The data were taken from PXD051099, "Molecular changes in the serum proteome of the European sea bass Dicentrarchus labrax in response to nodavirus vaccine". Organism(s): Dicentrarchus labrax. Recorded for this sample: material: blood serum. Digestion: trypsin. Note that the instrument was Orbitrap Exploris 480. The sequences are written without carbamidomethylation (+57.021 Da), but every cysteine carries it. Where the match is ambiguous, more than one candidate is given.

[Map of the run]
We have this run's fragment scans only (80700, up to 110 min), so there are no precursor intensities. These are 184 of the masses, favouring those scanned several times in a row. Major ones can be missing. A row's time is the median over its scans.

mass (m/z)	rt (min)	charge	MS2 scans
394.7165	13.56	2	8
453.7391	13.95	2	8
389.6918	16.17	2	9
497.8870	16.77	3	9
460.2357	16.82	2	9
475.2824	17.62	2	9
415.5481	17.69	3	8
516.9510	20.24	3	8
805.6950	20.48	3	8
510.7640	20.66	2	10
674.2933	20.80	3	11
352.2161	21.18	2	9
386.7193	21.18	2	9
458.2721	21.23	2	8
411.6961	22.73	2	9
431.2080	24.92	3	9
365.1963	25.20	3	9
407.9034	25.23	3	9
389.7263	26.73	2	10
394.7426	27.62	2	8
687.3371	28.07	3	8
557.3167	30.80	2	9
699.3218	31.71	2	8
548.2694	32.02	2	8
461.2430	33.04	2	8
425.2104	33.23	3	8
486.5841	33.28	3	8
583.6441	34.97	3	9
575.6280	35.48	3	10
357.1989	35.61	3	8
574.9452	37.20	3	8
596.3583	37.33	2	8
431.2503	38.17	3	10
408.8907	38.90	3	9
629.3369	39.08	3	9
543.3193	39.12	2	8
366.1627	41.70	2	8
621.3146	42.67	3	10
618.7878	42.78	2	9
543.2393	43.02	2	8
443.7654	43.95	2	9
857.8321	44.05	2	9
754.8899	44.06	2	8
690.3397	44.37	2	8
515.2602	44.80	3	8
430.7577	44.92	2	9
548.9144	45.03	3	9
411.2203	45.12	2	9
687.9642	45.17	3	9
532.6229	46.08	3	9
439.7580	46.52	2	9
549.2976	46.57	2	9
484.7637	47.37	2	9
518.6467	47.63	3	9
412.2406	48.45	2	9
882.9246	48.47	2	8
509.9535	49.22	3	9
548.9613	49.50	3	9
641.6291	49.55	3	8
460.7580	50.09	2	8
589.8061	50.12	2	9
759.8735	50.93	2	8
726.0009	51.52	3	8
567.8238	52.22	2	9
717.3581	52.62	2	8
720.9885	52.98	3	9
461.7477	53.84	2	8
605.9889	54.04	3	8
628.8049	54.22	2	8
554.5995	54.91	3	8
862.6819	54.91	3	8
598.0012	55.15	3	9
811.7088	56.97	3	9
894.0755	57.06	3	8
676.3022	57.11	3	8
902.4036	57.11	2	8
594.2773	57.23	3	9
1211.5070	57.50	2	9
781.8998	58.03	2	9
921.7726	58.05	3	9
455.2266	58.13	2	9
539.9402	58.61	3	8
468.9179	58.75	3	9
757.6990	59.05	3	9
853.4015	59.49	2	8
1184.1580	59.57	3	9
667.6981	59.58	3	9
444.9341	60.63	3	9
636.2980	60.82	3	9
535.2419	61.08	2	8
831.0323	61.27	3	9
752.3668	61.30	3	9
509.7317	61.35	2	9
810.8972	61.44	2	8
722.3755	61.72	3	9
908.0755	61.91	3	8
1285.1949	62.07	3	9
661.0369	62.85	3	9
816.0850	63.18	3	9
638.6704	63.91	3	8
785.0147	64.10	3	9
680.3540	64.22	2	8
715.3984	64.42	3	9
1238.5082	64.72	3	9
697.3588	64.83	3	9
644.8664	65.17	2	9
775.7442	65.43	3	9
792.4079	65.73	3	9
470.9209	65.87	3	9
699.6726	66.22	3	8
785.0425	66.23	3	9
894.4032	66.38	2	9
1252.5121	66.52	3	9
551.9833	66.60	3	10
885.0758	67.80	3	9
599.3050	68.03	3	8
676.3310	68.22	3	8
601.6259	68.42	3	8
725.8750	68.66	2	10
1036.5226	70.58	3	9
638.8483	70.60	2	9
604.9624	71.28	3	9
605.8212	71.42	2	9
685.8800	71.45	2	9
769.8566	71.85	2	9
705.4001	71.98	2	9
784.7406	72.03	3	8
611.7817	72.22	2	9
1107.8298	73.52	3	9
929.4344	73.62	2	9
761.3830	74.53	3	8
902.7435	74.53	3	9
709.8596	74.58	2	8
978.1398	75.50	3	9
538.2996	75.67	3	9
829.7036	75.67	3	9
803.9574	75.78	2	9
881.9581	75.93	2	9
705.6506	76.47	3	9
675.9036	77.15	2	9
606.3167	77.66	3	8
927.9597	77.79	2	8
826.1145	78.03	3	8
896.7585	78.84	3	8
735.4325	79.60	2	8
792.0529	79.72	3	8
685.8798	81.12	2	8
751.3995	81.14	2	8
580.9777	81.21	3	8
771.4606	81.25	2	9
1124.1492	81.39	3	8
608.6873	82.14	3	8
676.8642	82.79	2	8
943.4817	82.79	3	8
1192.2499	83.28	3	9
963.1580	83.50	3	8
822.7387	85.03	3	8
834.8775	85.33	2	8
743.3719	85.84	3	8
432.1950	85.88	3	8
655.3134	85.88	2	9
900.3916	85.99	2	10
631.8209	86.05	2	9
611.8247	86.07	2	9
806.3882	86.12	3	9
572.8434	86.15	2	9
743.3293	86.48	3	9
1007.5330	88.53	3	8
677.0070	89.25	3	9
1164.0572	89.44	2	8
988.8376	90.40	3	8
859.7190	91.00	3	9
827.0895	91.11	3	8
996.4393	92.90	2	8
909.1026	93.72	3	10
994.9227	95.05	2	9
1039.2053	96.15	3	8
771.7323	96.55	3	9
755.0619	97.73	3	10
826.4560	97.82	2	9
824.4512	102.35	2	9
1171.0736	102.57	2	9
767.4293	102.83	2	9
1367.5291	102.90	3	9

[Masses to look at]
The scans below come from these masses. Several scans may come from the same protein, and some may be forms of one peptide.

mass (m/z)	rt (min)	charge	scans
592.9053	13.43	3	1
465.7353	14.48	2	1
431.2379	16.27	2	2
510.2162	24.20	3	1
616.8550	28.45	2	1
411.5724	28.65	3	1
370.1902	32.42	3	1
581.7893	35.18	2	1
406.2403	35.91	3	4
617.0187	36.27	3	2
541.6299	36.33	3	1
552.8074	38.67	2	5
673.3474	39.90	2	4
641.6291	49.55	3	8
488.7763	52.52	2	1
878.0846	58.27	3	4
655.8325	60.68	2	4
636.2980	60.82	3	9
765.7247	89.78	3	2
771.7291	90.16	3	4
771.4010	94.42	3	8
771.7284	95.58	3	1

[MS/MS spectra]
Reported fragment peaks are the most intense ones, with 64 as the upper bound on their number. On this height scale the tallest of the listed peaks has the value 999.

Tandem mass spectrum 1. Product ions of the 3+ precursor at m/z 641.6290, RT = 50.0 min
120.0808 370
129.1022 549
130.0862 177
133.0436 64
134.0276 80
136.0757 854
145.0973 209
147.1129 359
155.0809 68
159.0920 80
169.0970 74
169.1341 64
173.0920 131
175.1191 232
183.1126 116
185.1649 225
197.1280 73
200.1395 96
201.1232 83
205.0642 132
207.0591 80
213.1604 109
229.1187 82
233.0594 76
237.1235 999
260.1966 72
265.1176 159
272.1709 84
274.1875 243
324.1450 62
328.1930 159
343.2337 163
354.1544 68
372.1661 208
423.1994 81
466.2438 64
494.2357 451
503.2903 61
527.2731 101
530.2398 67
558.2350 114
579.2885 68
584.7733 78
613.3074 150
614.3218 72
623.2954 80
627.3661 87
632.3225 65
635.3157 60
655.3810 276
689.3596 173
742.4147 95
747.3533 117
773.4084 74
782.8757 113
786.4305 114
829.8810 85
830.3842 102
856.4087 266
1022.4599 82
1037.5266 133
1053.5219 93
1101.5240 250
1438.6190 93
Suggested sequence: TYFSHWPDM(ox)SPGSAPVK
How sure: fairly high, 90%
From: LA-Hbalpha1 (A0A1L6UZZ9)
What each peak is:
237.12 a(2)
136.08 immonium Y
129.10 y(1)-H2O
120.08 immonium F
147.11 y(1)
655.38 y(7)
1101.52 y(11)
372.17 int. FSH
130.09 y(1)-NH3
343.23 y(3)
265.12 b(2)
328.19 y(7)(2+)
1037.53 y(11)-CH4SO
747.35 y(14)-H2O(2+)
830.38 y(15)(2+) M+1
742.41 y(8)
829.88 y(15)(2+)
159.09 immonium W
169.10 int. AP
197.13 int. PV
354.15 int. FSH-H2O
155.08 int. PG
169.13 int. PV-CO
324.15 int. HW

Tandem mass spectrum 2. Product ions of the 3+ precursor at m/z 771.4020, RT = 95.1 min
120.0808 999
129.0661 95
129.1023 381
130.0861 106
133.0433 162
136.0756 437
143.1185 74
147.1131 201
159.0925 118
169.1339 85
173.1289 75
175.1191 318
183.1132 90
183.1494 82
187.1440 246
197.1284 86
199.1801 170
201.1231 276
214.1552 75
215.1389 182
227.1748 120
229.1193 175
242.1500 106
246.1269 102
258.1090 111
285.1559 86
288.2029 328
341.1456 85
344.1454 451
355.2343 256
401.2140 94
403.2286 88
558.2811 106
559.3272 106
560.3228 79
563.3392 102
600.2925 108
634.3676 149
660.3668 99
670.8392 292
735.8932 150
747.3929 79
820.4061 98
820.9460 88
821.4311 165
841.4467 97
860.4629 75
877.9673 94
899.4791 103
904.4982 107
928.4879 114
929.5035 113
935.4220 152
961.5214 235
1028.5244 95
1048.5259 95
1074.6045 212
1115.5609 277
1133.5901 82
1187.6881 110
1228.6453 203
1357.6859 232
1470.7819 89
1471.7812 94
Suggested sequence: IDDLTNGLLELSEQHAFQLR
How sure: high, 99%
From: LA-Hbalpha1 (A0A1L6UZZ9)
What each peak is:
120.08 immonium F
344.15 b(3)
288.20 y(2)
175.12 y(1)
670.84 y(11)-NH3(2+)
1115.56 y(9)
201.12 a(2)
187.14 int. LT-CO
1357.69 y(11)
1228.65 y(10)
215.14 int. LT
229.12 b(2)
199.18 int. LL-CO
735.89 y(12)(2+)
634.37 y(5)
227.17 int. LL
928.49 y(16)(2+)
258.11 int. EQ
242.15 int. QL
558.28 b(5)
899.48 y(7)
563.34 y(4)
1028.52 y(8)
1471.78 y(12) M+1
877.97 y(15)(2+)
1470.78 y(12)
820.95 y(14)(2+)
197.13 int. LT-H2O
285.16 int. NGL
214.16 int. QL-CO

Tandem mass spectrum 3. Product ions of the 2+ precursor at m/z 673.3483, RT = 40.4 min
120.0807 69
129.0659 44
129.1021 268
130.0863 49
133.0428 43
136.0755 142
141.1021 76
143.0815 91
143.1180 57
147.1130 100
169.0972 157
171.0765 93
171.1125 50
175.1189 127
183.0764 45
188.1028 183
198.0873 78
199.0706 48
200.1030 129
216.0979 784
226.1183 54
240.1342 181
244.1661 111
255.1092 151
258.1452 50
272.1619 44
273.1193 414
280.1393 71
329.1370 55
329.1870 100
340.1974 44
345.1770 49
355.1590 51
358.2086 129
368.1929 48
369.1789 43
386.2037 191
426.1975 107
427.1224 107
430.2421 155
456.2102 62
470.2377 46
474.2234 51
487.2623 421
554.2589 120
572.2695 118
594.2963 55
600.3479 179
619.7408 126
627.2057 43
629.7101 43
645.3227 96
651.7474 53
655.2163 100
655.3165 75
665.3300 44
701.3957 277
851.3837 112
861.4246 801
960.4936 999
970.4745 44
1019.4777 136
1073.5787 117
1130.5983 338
Suggested sequence: NTGIVCTIGPASR
How sure: high, 99%
From: Pyruvate kinase (A0A8C4F4K6)
What each peak is:
960.49 y(9)
861.42 y(8)
216.10 b(2)
487.26 y(5)
273.12 b(3)
1130.60 y(11)
701.40 y(7)
386.20 b(4)
188.10 a(2)
600.35 y(6)
169.10 int. PA
430.24 y(4)
255.11 b(3)-H2O
358.21 a(4)
175.12 y(1)
1073.58 y(10)
198.09 b(2)-H2O
141.10 int. PA-CO
143.12 int. GI-CO
226.12 int. GPA
171.11 int. GI
199.07 b(2)-NH3
368.19 b(4)-H2O
470.24 y(5)-NH3
272.16 int. TGI
133.04 immonium C(cam)
369.18 b(4)-NH3

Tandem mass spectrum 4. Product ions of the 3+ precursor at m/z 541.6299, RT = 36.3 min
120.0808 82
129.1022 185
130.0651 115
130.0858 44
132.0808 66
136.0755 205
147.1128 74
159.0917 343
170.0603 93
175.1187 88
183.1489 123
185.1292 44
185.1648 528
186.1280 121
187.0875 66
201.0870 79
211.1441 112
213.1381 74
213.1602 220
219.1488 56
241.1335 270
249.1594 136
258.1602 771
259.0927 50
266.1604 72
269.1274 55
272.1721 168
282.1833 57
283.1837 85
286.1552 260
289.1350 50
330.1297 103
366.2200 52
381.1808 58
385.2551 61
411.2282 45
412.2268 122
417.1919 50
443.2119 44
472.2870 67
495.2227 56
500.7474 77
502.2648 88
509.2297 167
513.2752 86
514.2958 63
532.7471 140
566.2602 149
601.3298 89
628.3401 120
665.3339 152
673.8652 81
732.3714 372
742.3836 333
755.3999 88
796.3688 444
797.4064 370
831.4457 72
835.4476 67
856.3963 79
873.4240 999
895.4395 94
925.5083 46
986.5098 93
Suggested sequence: IYNGIHKPSGGGVPAR
How sure: low, 50%
Also possible: LAPRYMVSSSSRLR (very low, 5%)
Different peptides fit this precursor.
From: Ig-like domain-containing protein (A0A8P4KIJ5), if the peptide is right
What each peak is for the first candidate:
136.08 immonium Y
249.16 a(2)
175.12 y(1)
755.40 y(15)(2+)
673.87 y(14)(2+)
925.51 y(10)

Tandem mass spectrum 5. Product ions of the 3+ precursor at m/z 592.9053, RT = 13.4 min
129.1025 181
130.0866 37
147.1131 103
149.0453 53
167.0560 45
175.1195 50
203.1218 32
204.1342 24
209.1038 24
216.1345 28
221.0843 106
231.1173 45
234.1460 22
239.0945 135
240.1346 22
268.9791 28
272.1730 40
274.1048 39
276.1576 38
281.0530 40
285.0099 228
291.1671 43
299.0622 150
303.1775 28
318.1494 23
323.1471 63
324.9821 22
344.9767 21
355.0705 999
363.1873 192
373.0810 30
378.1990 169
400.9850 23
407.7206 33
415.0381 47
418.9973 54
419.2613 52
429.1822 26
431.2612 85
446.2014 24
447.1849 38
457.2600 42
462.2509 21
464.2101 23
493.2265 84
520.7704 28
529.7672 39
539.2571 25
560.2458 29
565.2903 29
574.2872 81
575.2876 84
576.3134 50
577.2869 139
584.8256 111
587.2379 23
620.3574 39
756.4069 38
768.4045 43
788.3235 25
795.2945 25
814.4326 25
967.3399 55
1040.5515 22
Suggested sequence: NSDKDLHGDACDNCR
How sure: fairly high, 90%
From: Thrombospondin 4a (A0A8P4KJM8)
What each peak is:
967.34 y(8)
175.12 y(1)
274.10 y(4)-NH3(2+)
795.29 y(6)
788.32 y(13)(2+)
587.24 p-NH3(3+)

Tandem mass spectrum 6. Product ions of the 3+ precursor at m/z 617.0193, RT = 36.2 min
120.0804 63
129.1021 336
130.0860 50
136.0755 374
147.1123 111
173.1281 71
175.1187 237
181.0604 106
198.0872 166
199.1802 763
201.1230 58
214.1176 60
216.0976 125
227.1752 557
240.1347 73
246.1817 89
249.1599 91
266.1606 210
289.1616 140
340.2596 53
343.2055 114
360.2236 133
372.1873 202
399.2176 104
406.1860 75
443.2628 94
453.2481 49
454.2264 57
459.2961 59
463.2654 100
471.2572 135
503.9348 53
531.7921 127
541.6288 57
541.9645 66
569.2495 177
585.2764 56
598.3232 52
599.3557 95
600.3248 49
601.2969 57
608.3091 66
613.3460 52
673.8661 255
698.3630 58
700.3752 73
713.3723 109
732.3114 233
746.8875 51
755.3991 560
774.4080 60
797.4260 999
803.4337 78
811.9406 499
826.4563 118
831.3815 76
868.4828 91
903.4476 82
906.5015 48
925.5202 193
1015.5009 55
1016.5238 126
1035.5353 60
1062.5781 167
Suggested sequence: LLIYNGIHKPSGGGVPAR
How sure: high, 99%
From: Ig-like domain-containing protein (A0A8P4KIJ5)
What each peak is:
797.43 y(9)
199.18 a(2)
755.40 y(15)(2+)
227.18 b(2)
811.94 y(16)(2+)
136.08 immonium Y
673.87 y(14)(2+)
175.12 y(1)
266.16 int. HK
925.52 y(10)
1062.58 y(11)
531.79 y(11)(2+)
343.21 y(3)
399.22 y(9)(2+)
463.27 y(10)(2+)
599.36 b(5)-H2O
868.48 y(17)(2+)
803.43 y(16)-NH3(2+)
700.38 y(8)
541.96 y(16)(3+) M+1
214.12 int. GGV
541.63 y(16)(3+)
340.26 b(3)
503.93 y(15)(3+)
613.35 y(7)
746.89 y(15)-NH3(2+)

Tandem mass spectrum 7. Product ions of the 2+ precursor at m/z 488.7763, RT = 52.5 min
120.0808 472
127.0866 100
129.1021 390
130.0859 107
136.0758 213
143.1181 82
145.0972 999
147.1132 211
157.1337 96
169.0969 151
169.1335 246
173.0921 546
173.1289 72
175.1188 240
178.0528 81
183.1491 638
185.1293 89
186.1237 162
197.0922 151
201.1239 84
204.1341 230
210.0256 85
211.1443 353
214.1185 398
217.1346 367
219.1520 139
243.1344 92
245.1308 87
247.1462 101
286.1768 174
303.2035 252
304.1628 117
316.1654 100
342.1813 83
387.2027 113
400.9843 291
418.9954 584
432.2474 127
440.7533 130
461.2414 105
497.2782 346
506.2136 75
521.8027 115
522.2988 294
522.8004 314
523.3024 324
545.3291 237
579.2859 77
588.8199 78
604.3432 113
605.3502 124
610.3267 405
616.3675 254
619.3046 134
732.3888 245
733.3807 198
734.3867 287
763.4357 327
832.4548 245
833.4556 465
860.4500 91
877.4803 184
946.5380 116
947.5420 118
Suggested sequence: VNFALEVGK
How sure: high, 99%
From: Pyruvate kinase (A0A8C4F4K6)
What each peak is:
120.08 immonium F
214.12 b(2)
129.10 y(1)-H2O
763.44 y(7)
616.37 y(6)
303.20 y(3)
545.33 y(5)
204.13 y(2)
147.11 y(1)
877.48 y(8)
286.18 y(3)-NH3
186.12 a(2)
197.09 b(2)-NH3
432.25 y(4)
130.09 y(1)-NH3
461.24 int. FALE
860.45 y(8)-NH3

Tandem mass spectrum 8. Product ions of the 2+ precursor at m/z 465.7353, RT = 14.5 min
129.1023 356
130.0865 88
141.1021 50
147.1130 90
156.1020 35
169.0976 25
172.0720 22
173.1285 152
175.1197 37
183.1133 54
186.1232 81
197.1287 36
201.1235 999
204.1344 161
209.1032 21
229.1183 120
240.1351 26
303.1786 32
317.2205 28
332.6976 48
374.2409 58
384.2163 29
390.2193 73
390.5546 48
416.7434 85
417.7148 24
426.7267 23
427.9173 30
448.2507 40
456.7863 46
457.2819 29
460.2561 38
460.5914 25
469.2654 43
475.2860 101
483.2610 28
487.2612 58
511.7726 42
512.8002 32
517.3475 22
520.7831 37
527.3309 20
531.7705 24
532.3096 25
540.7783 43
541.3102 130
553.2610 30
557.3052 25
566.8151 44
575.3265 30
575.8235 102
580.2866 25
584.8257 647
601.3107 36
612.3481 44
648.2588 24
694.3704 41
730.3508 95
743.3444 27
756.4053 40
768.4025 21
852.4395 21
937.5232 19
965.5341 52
Suggested sequence: TVENPSQR
How sure: high, 98%
From: Thrombospondin 4a (A0A8P4KJM8)
What each peak is:
201.12 b(2)
173.13 a(2)
730.35 y(6)
487.26 y(4)
183.11 b(2)-H2O
175.12 y(1)
601.31 y(5)
303.18 y(2)

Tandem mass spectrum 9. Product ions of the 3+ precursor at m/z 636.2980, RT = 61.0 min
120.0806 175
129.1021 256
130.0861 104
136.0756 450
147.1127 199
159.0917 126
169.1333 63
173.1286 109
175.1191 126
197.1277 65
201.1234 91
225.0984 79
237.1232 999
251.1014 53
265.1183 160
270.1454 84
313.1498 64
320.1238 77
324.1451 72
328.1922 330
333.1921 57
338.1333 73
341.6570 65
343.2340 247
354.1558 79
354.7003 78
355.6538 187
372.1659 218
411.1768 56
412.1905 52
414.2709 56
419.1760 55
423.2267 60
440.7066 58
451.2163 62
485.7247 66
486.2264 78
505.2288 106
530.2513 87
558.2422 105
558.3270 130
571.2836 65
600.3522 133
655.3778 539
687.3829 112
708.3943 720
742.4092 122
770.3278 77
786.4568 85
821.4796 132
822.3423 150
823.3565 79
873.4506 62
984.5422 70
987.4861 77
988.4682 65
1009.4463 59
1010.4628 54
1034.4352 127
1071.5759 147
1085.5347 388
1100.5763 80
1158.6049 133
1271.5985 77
Relative to scan 1, this peptide measures about 15.99 Da lighter. The peaks in common include scan 1's b(2), y(1), y(3), y(7), y(7)(2+) and y(8). Shifted by that mass: that scan's y(11) to 1085.53.
Suggested sequence: TYFSHWPDMSPGSAPVK
How sure: high, 99%
From: LA-Hbalpha1 (A0A1L6UZZ9)
What each peak is:
237.12 a(2)
655.38 y(7)
136.08 immonium Y
1085.53 y(11)
328.19 y(7)(2+)
129.10 y(1)-H2O
343.23 y(3)
372.17 int. FSH
147.11 y(1)
120.08 immonium F
265.12 b(2)
558.33 y(6)
1034.44 b(8)
159.09 immonium W
742.41 y(8)
558.24 int. FSHW
130.09 y(1)-NH3
354.16 int. FSH-H2O
225.10 int. SH
486.23 y(10)-NH3(2+)
1271.60 y(12)
324.15 int. HW
988.47 y(10)
197.13 int. PV
313.15 int. PGSA
169.13 int. PV-CO
873.45 y(9)
414.27 y(4)
411.18 int. SHW
412.19 b(3)

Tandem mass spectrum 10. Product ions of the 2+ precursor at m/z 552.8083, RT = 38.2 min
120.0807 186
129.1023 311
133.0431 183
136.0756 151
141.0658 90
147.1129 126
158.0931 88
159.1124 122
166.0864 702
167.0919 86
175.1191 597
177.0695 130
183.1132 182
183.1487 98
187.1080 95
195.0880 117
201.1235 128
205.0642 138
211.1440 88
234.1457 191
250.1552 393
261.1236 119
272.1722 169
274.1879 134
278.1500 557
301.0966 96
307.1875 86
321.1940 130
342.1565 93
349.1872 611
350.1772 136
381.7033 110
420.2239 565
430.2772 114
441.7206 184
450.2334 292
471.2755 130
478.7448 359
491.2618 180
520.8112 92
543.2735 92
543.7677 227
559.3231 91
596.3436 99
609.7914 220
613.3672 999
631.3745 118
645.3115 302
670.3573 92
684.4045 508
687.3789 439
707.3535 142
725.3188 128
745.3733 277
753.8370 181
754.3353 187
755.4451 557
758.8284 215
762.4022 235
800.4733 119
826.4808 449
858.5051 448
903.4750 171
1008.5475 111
Suggested sequence: VM(ox)GGINLAVSK
How sure: fairly high, 90%
From: LA-Hbalpha1 (A0A1L6UZZ9)
What each peak is:
613.37 y(6)-H2O
858.51 y(9)
129.10 y(1)-H2O
234.15 y(2)
183.11 b(2)-CH4SO
147.11 y(1)
631.37 y(6)
520.81 p-CH4SO(2+)
307.19 y(6)-H2O(2+)

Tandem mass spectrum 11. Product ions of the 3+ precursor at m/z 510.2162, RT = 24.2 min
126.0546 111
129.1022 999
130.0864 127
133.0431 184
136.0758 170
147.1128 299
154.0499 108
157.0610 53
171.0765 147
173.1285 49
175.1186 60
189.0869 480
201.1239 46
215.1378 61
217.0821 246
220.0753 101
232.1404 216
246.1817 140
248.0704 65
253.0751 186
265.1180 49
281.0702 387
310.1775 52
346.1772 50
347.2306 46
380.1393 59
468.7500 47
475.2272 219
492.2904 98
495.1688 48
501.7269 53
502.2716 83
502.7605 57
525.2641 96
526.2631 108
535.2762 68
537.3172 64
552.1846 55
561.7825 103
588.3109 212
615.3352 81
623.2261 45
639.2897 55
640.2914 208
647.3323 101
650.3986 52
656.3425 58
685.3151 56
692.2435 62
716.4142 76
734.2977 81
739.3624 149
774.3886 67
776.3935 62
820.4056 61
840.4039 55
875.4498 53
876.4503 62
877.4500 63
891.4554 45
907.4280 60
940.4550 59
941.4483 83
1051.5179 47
Suggested sequence: no peptide assigned

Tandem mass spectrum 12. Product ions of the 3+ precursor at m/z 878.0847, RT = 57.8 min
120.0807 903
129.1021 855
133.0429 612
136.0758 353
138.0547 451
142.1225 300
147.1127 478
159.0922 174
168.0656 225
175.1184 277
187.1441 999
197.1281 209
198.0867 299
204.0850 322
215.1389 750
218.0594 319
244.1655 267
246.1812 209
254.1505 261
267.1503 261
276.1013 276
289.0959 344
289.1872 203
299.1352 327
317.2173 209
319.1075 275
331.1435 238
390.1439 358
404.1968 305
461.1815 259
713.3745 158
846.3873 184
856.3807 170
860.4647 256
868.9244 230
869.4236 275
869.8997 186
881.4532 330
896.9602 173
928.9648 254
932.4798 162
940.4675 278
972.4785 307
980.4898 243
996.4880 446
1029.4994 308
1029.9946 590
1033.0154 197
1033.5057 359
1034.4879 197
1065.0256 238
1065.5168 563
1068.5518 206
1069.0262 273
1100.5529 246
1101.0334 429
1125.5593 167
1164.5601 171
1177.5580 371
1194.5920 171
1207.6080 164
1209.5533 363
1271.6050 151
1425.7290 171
Suggested sequence: SGMNIARMNFSHGTHEYHAETIK with an M+1 precursor
How sure: low, 60%
From: Pyruvate kinase (A0A8C4F4K6), if the peptide is right
What each peak is:
120.08 immonium F
129.10 y(1)-H2O
147.11 y(1)
1209.55 b(11)
390.14 b(4)
136.08 immonium Y
972.48 y(8)-H2O
276.10 b(3)

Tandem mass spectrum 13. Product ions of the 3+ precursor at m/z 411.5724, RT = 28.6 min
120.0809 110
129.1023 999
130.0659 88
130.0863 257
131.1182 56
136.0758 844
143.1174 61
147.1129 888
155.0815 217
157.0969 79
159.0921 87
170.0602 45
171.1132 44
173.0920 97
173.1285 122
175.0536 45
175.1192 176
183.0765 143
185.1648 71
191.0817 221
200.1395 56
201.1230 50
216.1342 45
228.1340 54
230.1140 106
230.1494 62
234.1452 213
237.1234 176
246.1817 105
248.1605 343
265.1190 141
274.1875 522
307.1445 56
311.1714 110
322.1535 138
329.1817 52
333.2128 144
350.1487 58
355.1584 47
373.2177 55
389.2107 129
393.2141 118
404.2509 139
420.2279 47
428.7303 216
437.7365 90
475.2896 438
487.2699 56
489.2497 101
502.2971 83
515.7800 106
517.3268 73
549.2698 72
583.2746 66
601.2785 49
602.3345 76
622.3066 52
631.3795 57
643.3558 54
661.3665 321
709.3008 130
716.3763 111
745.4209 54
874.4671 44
Relative to scan 10, this peptide measures about 128.09 Da heavier. Recurring here: scan 10's y(1), y(2) and y(6).
Suggested sequence: KVM(ox)GGINLAVSK
How sure: high, 99%
From: LA-Hbalpha1 (A0A1L6UZZ9)
What each peak is:
129.10 y(1)-H2O
147.11 y(1)
130.09 y(1)-NH3
234.15 y(2)
333.21 y(3)
404.25 y(4)
716.38 b(7)
489.25 b(5)
602.33 b(6)
631.38 y(6)
228.13 int. GGI
216.13 y(2)-H2O

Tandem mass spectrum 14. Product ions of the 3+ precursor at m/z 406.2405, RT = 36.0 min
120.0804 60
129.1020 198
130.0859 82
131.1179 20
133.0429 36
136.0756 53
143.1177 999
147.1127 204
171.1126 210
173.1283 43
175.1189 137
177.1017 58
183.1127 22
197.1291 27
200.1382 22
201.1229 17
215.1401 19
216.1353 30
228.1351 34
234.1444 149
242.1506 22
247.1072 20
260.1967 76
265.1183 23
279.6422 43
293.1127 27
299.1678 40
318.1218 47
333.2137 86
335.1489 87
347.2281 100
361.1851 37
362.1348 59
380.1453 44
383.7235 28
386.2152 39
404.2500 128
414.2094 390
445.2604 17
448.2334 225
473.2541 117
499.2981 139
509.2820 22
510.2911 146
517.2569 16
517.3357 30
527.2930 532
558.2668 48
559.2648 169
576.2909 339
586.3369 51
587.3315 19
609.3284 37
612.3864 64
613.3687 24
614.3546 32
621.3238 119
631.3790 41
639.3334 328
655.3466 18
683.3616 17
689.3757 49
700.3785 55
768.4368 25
Compared with scan 13, this peptide measures about 16.00 Da lighter. The peaks in common include scan 13's y(1), y(2), y(3), y(4) and y(6). Moved by the same mass: scan 13's b(5) to 473.25, b(6) to 586.34, b(7) to 700.38.
Suggested sequence: KVMGGINLAVSK
How sure: high, 99%
From: LA-Hbalpha1 (A0A1L6UZZ9)
What each peak is:
527.29 b(11)-NH3(2+)
147.11 y(1)
129.10 y(1)-H2O
234.14 y(2)
404.25 y(4)
473.25 b(5)
333.21 y(3)
130.09 y(1)-NH3
700.38 b(7)
586.34 b(6)
631.38 y(6)
228.14 int. GGI
614.35 y(6)-NH3
216.14 y(2)-H2O
517.34 y(5)
613.37 y(6)-H2O
445.26 a(5)

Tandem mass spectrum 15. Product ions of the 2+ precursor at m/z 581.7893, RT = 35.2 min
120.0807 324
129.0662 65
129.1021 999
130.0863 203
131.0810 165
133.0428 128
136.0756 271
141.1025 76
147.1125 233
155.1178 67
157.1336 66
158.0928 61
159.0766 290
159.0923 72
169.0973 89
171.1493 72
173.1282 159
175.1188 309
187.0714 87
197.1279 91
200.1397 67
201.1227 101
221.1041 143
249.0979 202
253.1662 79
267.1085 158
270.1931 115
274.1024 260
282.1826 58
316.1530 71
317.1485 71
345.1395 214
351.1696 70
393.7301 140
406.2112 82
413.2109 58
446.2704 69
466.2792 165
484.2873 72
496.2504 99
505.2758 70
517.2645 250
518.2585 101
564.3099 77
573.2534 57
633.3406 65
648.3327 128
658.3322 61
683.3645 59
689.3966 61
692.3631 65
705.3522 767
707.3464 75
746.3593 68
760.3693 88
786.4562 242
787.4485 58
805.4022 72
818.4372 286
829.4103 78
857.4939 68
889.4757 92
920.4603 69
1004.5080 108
Suggested sequence: SADAIGSDALSR
How sure: high, 99%
From: LA-Hbalpha1 (A0A1L6UZZ9)
What each peak is:
705.35 y(7)
175.12 y(1)
159.08 b(2)
818.44 y(8)
274.10 b(3)
345.14 b(4)
131.08 a(2)
648.33 y(6)
1004.51 y(10)
889.48 y(9)
316.15 y(6)-NH3(2+)
446.27 y(4)
158.09 y(1)-NH3
Probably mixed in: KCTDLAAKAPAIVCVK, 3+, precursor 582.32. Ions: y(1) 147.11, y(3) 406.21, y(6) 689.40, b(7) 760.37, y(7) 786.46, y(8) 857.49

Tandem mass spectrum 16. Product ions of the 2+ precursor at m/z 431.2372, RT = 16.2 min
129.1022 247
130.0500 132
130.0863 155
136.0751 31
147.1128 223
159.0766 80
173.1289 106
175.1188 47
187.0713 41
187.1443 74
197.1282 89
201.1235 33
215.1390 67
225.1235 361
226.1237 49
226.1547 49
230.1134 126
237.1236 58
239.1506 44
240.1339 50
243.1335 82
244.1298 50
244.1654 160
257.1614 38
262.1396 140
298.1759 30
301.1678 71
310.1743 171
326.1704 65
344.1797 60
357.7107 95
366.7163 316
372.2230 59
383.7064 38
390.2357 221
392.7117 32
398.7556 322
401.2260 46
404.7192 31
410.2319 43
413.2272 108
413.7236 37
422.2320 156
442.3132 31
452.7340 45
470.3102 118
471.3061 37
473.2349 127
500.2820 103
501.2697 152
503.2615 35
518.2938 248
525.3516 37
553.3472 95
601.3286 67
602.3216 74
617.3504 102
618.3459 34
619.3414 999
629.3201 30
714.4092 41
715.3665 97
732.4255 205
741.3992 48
Suggested sequence: (ac)-SLTQKDK
How sure: high, 99%
From: LA-Hbalpha1 (A0A1L6UZZ9)
What each peak is:
619.34 y(5)
225.12 b(2)-H2O
366.72 y(6)(2+)
518.29 y(4)
129.10 y(1)-H2O
147.11 y(1)
390.24 y(3)
732.43 y(6)
310.17 y(5)(2+)
422.23 p-H2O(2+)
130.09 y(1)-NH3
501.27 y(4)-NH3
262.14 y(2)
130.05 b(1)
473.23 int. TQKD
230.11 int. TQ
500.28 y(4)-H2O
715.37 b(6)
357.71 y(6)-H2O(2+)
243.13 b(2)
301.17 y(5)-H2O(2+)
215.14 a(2)
601.33 y(5)-H2O
326.17 b(3)-H2O
344.18 b(3)
372.22 y(3)-H2O
244.13 y(2)-H2O
714.41 y(6)-H2O
257.16 int. QK

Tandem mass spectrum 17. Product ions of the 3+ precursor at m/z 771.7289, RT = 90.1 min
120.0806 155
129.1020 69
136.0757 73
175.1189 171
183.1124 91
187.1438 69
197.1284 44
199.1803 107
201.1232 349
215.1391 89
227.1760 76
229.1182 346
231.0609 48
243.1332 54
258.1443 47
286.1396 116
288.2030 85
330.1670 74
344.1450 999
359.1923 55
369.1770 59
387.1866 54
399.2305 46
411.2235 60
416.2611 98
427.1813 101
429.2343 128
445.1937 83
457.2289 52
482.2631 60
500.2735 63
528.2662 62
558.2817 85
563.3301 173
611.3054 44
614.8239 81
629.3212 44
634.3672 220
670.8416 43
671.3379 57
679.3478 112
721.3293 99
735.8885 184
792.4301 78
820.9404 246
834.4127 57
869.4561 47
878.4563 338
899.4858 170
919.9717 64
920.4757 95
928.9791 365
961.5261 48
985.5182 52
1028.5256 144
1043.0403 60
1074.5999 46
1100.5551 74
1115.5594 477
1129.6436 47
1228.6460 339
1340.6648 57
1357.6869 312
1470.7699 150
Relative to scan 2, this peptide measures about 0.98 Da heavier. Recurring here: scan 2's y(7), y(8), y(9), y(10), y(11), y(12), y(12)(2+) and y(14)(2+). Shifted by that mass, divided by the ion's charge: that scan's y(15)(2+) to 878.46, y(16)(2+) to 928.98.
Suggested sequence: IDDLTN(deam)GLLELSEQHAFQLR
How sure: high, 99%
From: LA-Hbalpha1 (A0A1L6UZZ9)
What each peak is:
344.15 b(3)
1115.56 y(9)
928.98 y(16)(2+)
201.12 a(2)
229.12 b(2)
1228.65 y(10)
878.46 y(15)(2+)
1357.69 y(11)
820.94 y(14)(2+)
634.37 y(5)
735.89 y(12)(2+)
563.33 y(4)
175.12 y(1)
899.49 y(7)
120.08 immonium F
1470.77 y(12)
1028.53 y(8)
429.23 a(4)
286.14 int. N(deam)GL
679.35 y(11)(2+)
199.18 int. LL-CO
416.26 y(3)
920.48 y(16)-H2O(2+) M+1
215.14 int. LT
288.20 y(2)
558.28 b(5)
445.19 int. DDLT
614.82 y(10)(2+)
792.43 y(13)(2+)
227.18 int. LL
330.17 int. DLT
1100.56 y(19)(2+)
187.14 int. LT-CO
919.97 y(16)-H2O(2+)
1043.04 y(18)(2+)
1340.66 y(11)-NH3
243.13 int. LE
387.19 int. LTN(deam)G
985.52 y(17)(2+)
457.23 b(4)
231.06 int. DD
869.46 y(15)-H2O(2+)
399.23 y(3)-NH3
197.13 int. LT-H2O

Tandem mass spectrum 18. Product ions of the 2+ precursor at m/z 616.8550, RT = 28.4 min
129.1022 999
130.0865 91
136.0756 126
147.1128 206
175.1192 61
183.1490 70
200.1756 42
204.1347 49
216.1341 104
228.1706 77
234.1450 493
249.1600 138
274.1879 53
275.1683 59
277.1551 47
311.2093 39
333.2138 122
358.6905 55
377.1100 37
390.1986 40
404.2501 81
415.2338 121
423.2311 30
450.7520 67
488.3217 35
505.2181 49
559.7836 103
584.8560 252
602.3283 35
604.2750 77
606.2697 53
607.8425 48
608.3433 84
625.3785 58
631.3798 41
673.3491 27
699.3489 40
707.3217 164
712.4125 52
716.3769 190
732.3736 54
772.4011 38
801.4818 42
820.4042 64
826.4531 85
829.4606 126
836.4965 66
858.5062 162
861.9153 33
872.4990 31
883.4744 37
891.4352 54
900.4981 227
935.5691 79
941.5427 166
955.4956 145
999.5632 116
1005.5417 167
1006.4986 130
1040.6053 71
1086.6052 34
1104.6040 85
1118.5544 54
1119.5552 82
The same neutral mass as scan 13, at another charge and at about the same time. The peaks in common include that scan's b(6), b(7), y(1), y(2), y(3), y(4) and y(6).
Suggested sequence: KVM(ox)GGINLAVSK
How sure: high, 99%
From: LA-Hbalpha1 (A0A1L6UZZ9)
What each peak is:
129.10 y(1)-H2O
234.15 y(2)
584.86 p-CH4SO(2+)
900.50 b(9)
147.11 y(1)
716.38 b(7)
1005.54 y(10)
941.54 y(10)-CH4SO
858.51 y(9)
829.46 b(8)
333.21 y(3)
415.23 b(8)(2+)
999.56 b(10)
216.13 y(2)-H2O
130.09 y(1)-NH3
1104.60 y(11)
608.34 p-NH3(2+)
404.25 y(4)
935.57 b(10)-CH4SO
228.17 b(2)
1040.61 y(11)-CH4SO
450.75 b(9)(2+)
836.50 b(9)-CH4SO
358.69 b(7)(2+)
801.48 y(8)
200.18 a(2)
631.38 y(6)
699.35 b(7)-NH3
311.21 b(3)-CH4SO
883.47 b(9)-NH3
602.33 b(6)
1086.61 b(11)
872.50 a(9)
Probably mixed in: KCSEVKIDAITTDDAGK, 3+, precursor 617.64. Ions: y(2) 204.13, y(4) 390.20, b(5) 604.28, y(6) 606.27, y(7) 707.32, b(6) 732.37, y(8) 820.40, y(11) 1119.56

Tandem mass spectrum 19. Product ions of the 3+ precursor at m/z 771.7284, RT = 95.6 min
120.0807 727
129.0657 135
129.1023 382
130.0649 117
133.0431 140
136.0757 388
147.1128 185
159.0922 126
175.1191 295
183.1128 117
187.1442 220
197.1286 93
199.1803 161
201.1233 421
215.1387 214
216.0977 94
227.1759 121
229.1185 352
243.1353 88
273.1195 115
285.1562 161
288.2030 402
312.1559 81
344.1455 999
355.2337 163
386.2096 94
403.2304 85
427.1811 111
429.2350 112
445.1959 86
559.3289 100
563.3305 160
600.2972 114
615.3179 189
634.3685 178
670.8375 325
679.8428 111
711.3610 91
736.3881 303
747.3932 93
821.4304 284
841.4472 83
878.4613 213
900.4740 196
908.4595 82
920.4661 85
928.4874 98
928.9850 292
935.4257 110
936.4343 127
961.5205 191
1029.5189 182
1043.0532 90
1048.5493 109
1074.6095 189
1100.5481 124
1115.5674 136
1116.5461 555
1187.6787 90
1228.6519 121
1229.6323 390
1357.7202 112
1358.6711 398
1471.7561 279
Same precursor as scan 17, but 6 min later. A modification may sit on another residue here, which would move the fragments between the two sites. Recurring here: scan 17's b(3), y(1), y(2), y(4), y(5), y(15)(2+), y(16)(2+) and y(19)(2+).
Suggested sequence: IDDLTNGLLELSEQ(deam)HAFQLR
How sure: high, 98%
From: LA-Hbalpha1 (A0A1L6UZZ9)
What each peak is:
344.15 b(3)
120.08 immonium F
1116.55 y(9)
201.12 a(2)
288.20 y(2)
1358.67 y(11)
1229.63 y(10)
229.12 b(2)
670.84 y(11)-H2O(2+)
736.39 y(12)(2+)
175.12 y(1)
928.99 y(16)(2+)
821.43 y(14)(2+)
1471.76 y(12)
187.14 int. LT-CO
215.14 int. LT
878.46 y(15)(2+)
900.47 y(7)
615.32 y(10)(2+)
1029.52 y(8)
634.37 y(5)
285.16 int. NGL
199.18 int. LL-CO
563.33 y(4)
1100.55 y(19)(2+)
227.18 int. LL
273.12 int. TNG
679.84 y(11)(2+)
216.10 int. TN
197.13 int. LT-H2O
243.14 int. LE
445.20 int. DDLT
920.47 y(16)-NH3(2+)

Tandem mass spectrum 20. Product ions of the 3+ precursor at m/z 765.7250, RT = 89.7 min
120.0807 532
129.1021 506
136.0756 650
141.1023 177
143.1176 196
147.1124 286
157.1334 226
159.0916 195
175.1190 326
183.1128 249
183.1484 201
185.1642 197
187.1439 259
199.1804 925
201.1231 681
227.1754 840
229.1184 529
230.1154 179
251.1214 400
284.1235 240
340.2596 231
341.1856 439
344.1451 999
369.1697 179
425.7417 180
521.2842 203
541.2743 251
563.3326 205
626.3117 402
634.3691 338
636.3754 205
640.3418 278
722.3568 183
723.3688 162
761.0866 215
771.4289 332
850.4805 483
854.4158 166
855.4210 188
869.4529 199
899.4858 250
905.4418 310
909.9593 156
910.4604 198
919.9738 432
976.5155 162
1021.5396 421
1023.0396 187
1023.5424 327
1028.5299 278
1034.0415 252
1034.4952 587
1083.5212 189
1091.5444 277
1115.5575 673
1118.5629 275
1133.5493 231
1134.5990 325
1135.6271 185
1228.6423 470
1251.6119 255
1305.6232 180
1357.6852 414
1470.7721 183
Against scan 2, this peptide measures about 17.03 Da lighter. Recurring here: scan 2's y(4), y(5), y(7), y(8), y(9), y(10), y(11) and y(12). Shifted by that mass, divided by the ion's charge: that scan's y(15)(2+) to 869.45, y(16)(2+) to 919.97.
Suggested sequence: IDDLTN(-nh3)GLLELSEQHAFQLR
How sure: medium, 70%
From: LA-Hbalpha1 (A0A1L6UZZ9), if the peptide is right
What each peak is:
344.15 b(3)
201.12 a(2)
1115.56 y(9)
120.08 immonium F
229.12 b(2)
1228.64 y(10)
919.97 y(16)(2+)
1357.69 y(11)
634.37 y(5)
771.43 y(6)
175.12 y(1)
1028.53 y(8)
1091.54 y(19)(2+)
899.49 y(7)
563.33 y(4)
869.45 y(15)(2+)
1470.77 y(12)
976.52 y(17)(2+)

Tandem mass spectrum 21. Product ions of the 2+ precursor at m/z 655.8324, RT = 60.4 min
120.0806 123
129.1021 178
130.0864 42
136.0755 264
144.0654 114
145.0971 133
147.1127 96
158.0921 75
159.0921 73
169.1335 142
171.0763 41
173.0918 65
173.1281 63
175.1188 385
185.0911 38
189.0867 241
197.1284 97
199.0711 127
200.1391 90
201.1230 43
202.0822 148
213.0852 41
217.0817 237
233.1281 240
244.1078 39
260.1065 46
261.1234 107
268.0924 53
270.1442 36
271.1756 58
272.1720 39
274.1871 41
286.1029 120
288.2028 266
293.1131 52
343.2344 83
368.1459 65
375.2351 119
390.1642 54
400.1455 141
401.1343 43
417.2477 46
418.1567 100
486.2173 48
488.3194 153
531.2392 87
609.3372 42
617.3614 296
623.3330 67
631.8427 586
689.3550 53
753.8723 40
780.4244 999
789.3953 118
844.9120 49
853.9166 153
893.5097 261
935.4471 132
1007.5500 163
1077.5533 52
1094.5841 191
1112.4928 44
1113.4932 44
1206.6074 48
Suggested sequence: no confident match

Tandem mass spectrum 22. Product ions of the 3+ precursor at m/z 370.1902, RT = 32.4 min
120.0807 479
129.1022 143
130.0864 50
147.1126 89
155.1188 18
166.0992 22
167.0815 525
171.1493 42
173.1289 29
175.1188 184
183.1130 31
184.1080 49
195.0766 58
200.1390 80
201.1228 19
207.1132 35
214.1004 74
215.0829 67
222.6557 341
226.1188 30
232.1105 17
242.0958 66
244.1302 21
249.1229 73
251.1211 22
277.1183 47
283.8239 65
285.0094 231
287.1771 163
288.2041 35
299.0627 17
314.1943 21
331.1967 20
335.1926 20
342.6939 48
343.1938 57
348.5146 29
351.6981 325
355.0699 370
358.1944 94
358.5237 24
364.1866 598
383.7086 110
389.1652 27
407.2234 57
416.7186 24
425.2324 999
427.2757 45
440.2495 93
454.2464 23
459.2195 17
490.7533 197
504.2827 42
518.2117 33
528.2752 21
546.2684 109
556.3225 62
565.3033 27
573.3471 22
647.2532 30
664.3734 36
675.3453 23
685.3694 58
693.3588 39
Suggested sequence: QMFEELRR
How sure: high, 99%
From: Pyruvate kinase (A0A8C4F4K6)
What each peak is:
425.23 y(6)(2+)
364.19 p-H2O(3+)
120.08 immonium F
222.66 y(3)(2+)
351.70 y(5)(2+)
490.75 y(7)(2+)
175.12 y(1)
287.18 y(4)(2+)
249.12 int. FE-CO
242.10 b(2)-H2O
283.82 y(6)(3+)
556.32 y(4)-NH3
685.37 y(5)-NH3
342.69 y(5)-H2O(2+)
277.12 int. FE
427.28 y(3)-NH3
518.21 b(4)-H2O
647.25 b(5)-H2O
389.17 b(3)-H2O
416.72 y(6)-NH3(2+)
573.35 y(4)
314.19 y(2)-NH3
528.28 int. EELR
232.11 a(2)

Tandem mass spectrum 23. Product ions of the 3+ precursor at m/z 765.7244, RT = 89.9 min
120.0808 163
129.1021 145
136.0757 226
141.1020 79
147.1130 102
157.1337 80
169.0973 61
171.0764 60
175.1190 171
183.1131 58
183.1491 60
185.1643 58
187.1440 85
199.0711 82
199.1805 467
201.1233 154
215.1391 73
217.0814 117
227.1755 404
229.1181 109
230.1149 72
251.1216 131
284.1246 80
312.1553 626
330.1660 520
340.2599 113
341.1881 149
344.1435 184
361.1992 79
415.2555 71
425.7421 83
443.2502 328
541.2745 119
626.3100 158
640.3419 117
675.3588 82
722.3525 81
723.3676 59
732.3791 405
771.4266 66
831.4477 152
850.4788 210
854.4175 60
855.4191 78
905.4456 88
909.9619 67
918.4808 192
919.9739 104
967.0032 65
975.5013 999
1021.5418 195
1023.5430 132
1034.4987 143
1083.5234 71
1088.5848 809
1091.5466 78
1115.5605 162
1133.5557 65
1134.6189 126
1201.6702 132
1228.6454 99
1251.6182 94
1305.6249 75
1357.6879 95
Suggested sequence: IDDLTN(-nh3)GLLELSEQHAFQLR
How sure: very low, 35%
From: LA-Hbalpha1 (A0A1L6UZZ9), if the peptide is right
What each peak is:
344.14 b(3)
175.12 y(1)
120.08 immonium F
1115.56 y(9)
201.12 a(2)
229.12 b(2)
919.97 y(16)(2+)
1228.65 y(10)
1357.69 y(11)
1091.55 y(19)(2+)
771.43 y(6)

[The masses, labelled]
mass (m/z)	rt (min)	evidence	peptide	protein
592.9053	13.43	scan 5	NSDKDLHGDACDNCR	Thrombospondin 4a (A0A8P4KJM8)
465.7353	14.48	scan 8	TVENPSQR	Thrombospondin 4a (A0A8P4KJM8)
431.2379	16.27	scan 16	(ac)-SLTQKDK	LA-Hbalpha1 (A0A1L6UZZ9)
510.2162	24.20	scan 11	unassigned	-
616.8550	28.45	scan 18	KVM(ox)GGINLAVSK	LA-Hbalpha1 (A0A1L6UZZ9)
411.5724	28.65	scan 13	KVM(ox)GGINLAVSK	LA-Hbalpha1 (A0A1L6UZZ9)
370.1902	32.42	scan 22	QMFEELRR	Pyruvate kinase (A0A8C4F4K6)
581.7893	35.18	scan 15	SADAIGSDALSR	LA-Hbalpha1 (A0A1L6UZZ9)
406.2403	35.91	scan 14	KVMGGINLAVSK	LA-Hbalpha1 (A0A1L6UZZ9)
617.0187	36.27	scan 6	LLIYNGIHKPSGGGVPAR	Ig-like domain-containing protein (A0A8P4KIJ5)
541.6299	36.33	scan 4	IYNGIHKPSGGGVPAR (only a guess)	Ig-like domain-containing protein (A0A8P4KIJ5), if the peptide is right
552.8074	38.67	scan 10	VM(ox)GGINLAVSK	LA-Hbalpha1 (A0A1L6UZZ9)
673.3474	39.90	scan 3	NTGIVCTIGPASR	Pyruvate kinase (A0A8C4F4K6)
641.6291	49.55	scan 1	TYFSHWPDM(ox)SPGSAPVK	LA-Hbalpha1 (A0A1L6UZZ9)
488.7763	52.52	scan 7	VNFALEVGK	Pyruvate kinase (A0A8C4F4K6)
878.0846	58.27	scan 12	SGMNIARMNFSHGTHEYHAETIK with an M+1 precursor (uncertain)	Pyruvate kinase (A0A8C4F4K6), if the peptide is right
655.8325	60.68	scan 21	unassigned	-
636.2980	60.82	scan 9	TYFSHWPDMSPGSAPVK	LA-Hbalpha1 (A0A1L6UZZ9)
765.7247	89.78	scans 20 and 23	IDDLTN(-nh3)GLLELSEQHAFQLR (uncertain)	LA-Hbalpha1 (A0A1L6UZZ9), if the peptide is right
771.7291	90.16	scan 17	IDDLTN(deam)GLLELSEQHAFQLR	LA-Hbalpha1 (A0A1L6UZZ9)
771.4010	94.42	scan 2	IDDLTNGLLELSEQHAFQLR	LA-Hbalpha1 (A0A1L6UZZ9)
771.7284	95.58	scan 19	IDDLTNGLLELSEQ(deam)HAFQLR	LA-Hbalpha1 (A0A1L6UZZ9)

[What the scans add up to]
- Scans 1, 2, 9, 10, 13, 14, 15, 16, 17, 18 and 19: 6 peptides of LA-Hbalpha1 (A0A1L6UZZ9). These scans cover residues 2-8, 21-32, 42-58 and 63-94 of its 143 residues. Scans 20 and 23 may belong here too.
- Scans 3, 7 and 22: 3 peptides of Pyruvate kinase (A0A8C4F4K6). These scans cover residues 57-69, 406-413 and 503-511 of its 544 residues. Scan 12 may belong here too.
- Scans 5 and 8: 2 peptides of Thrombospondin 4a (A0A8P4KJM8). These scans cover residues 546-568 of its 966 residues.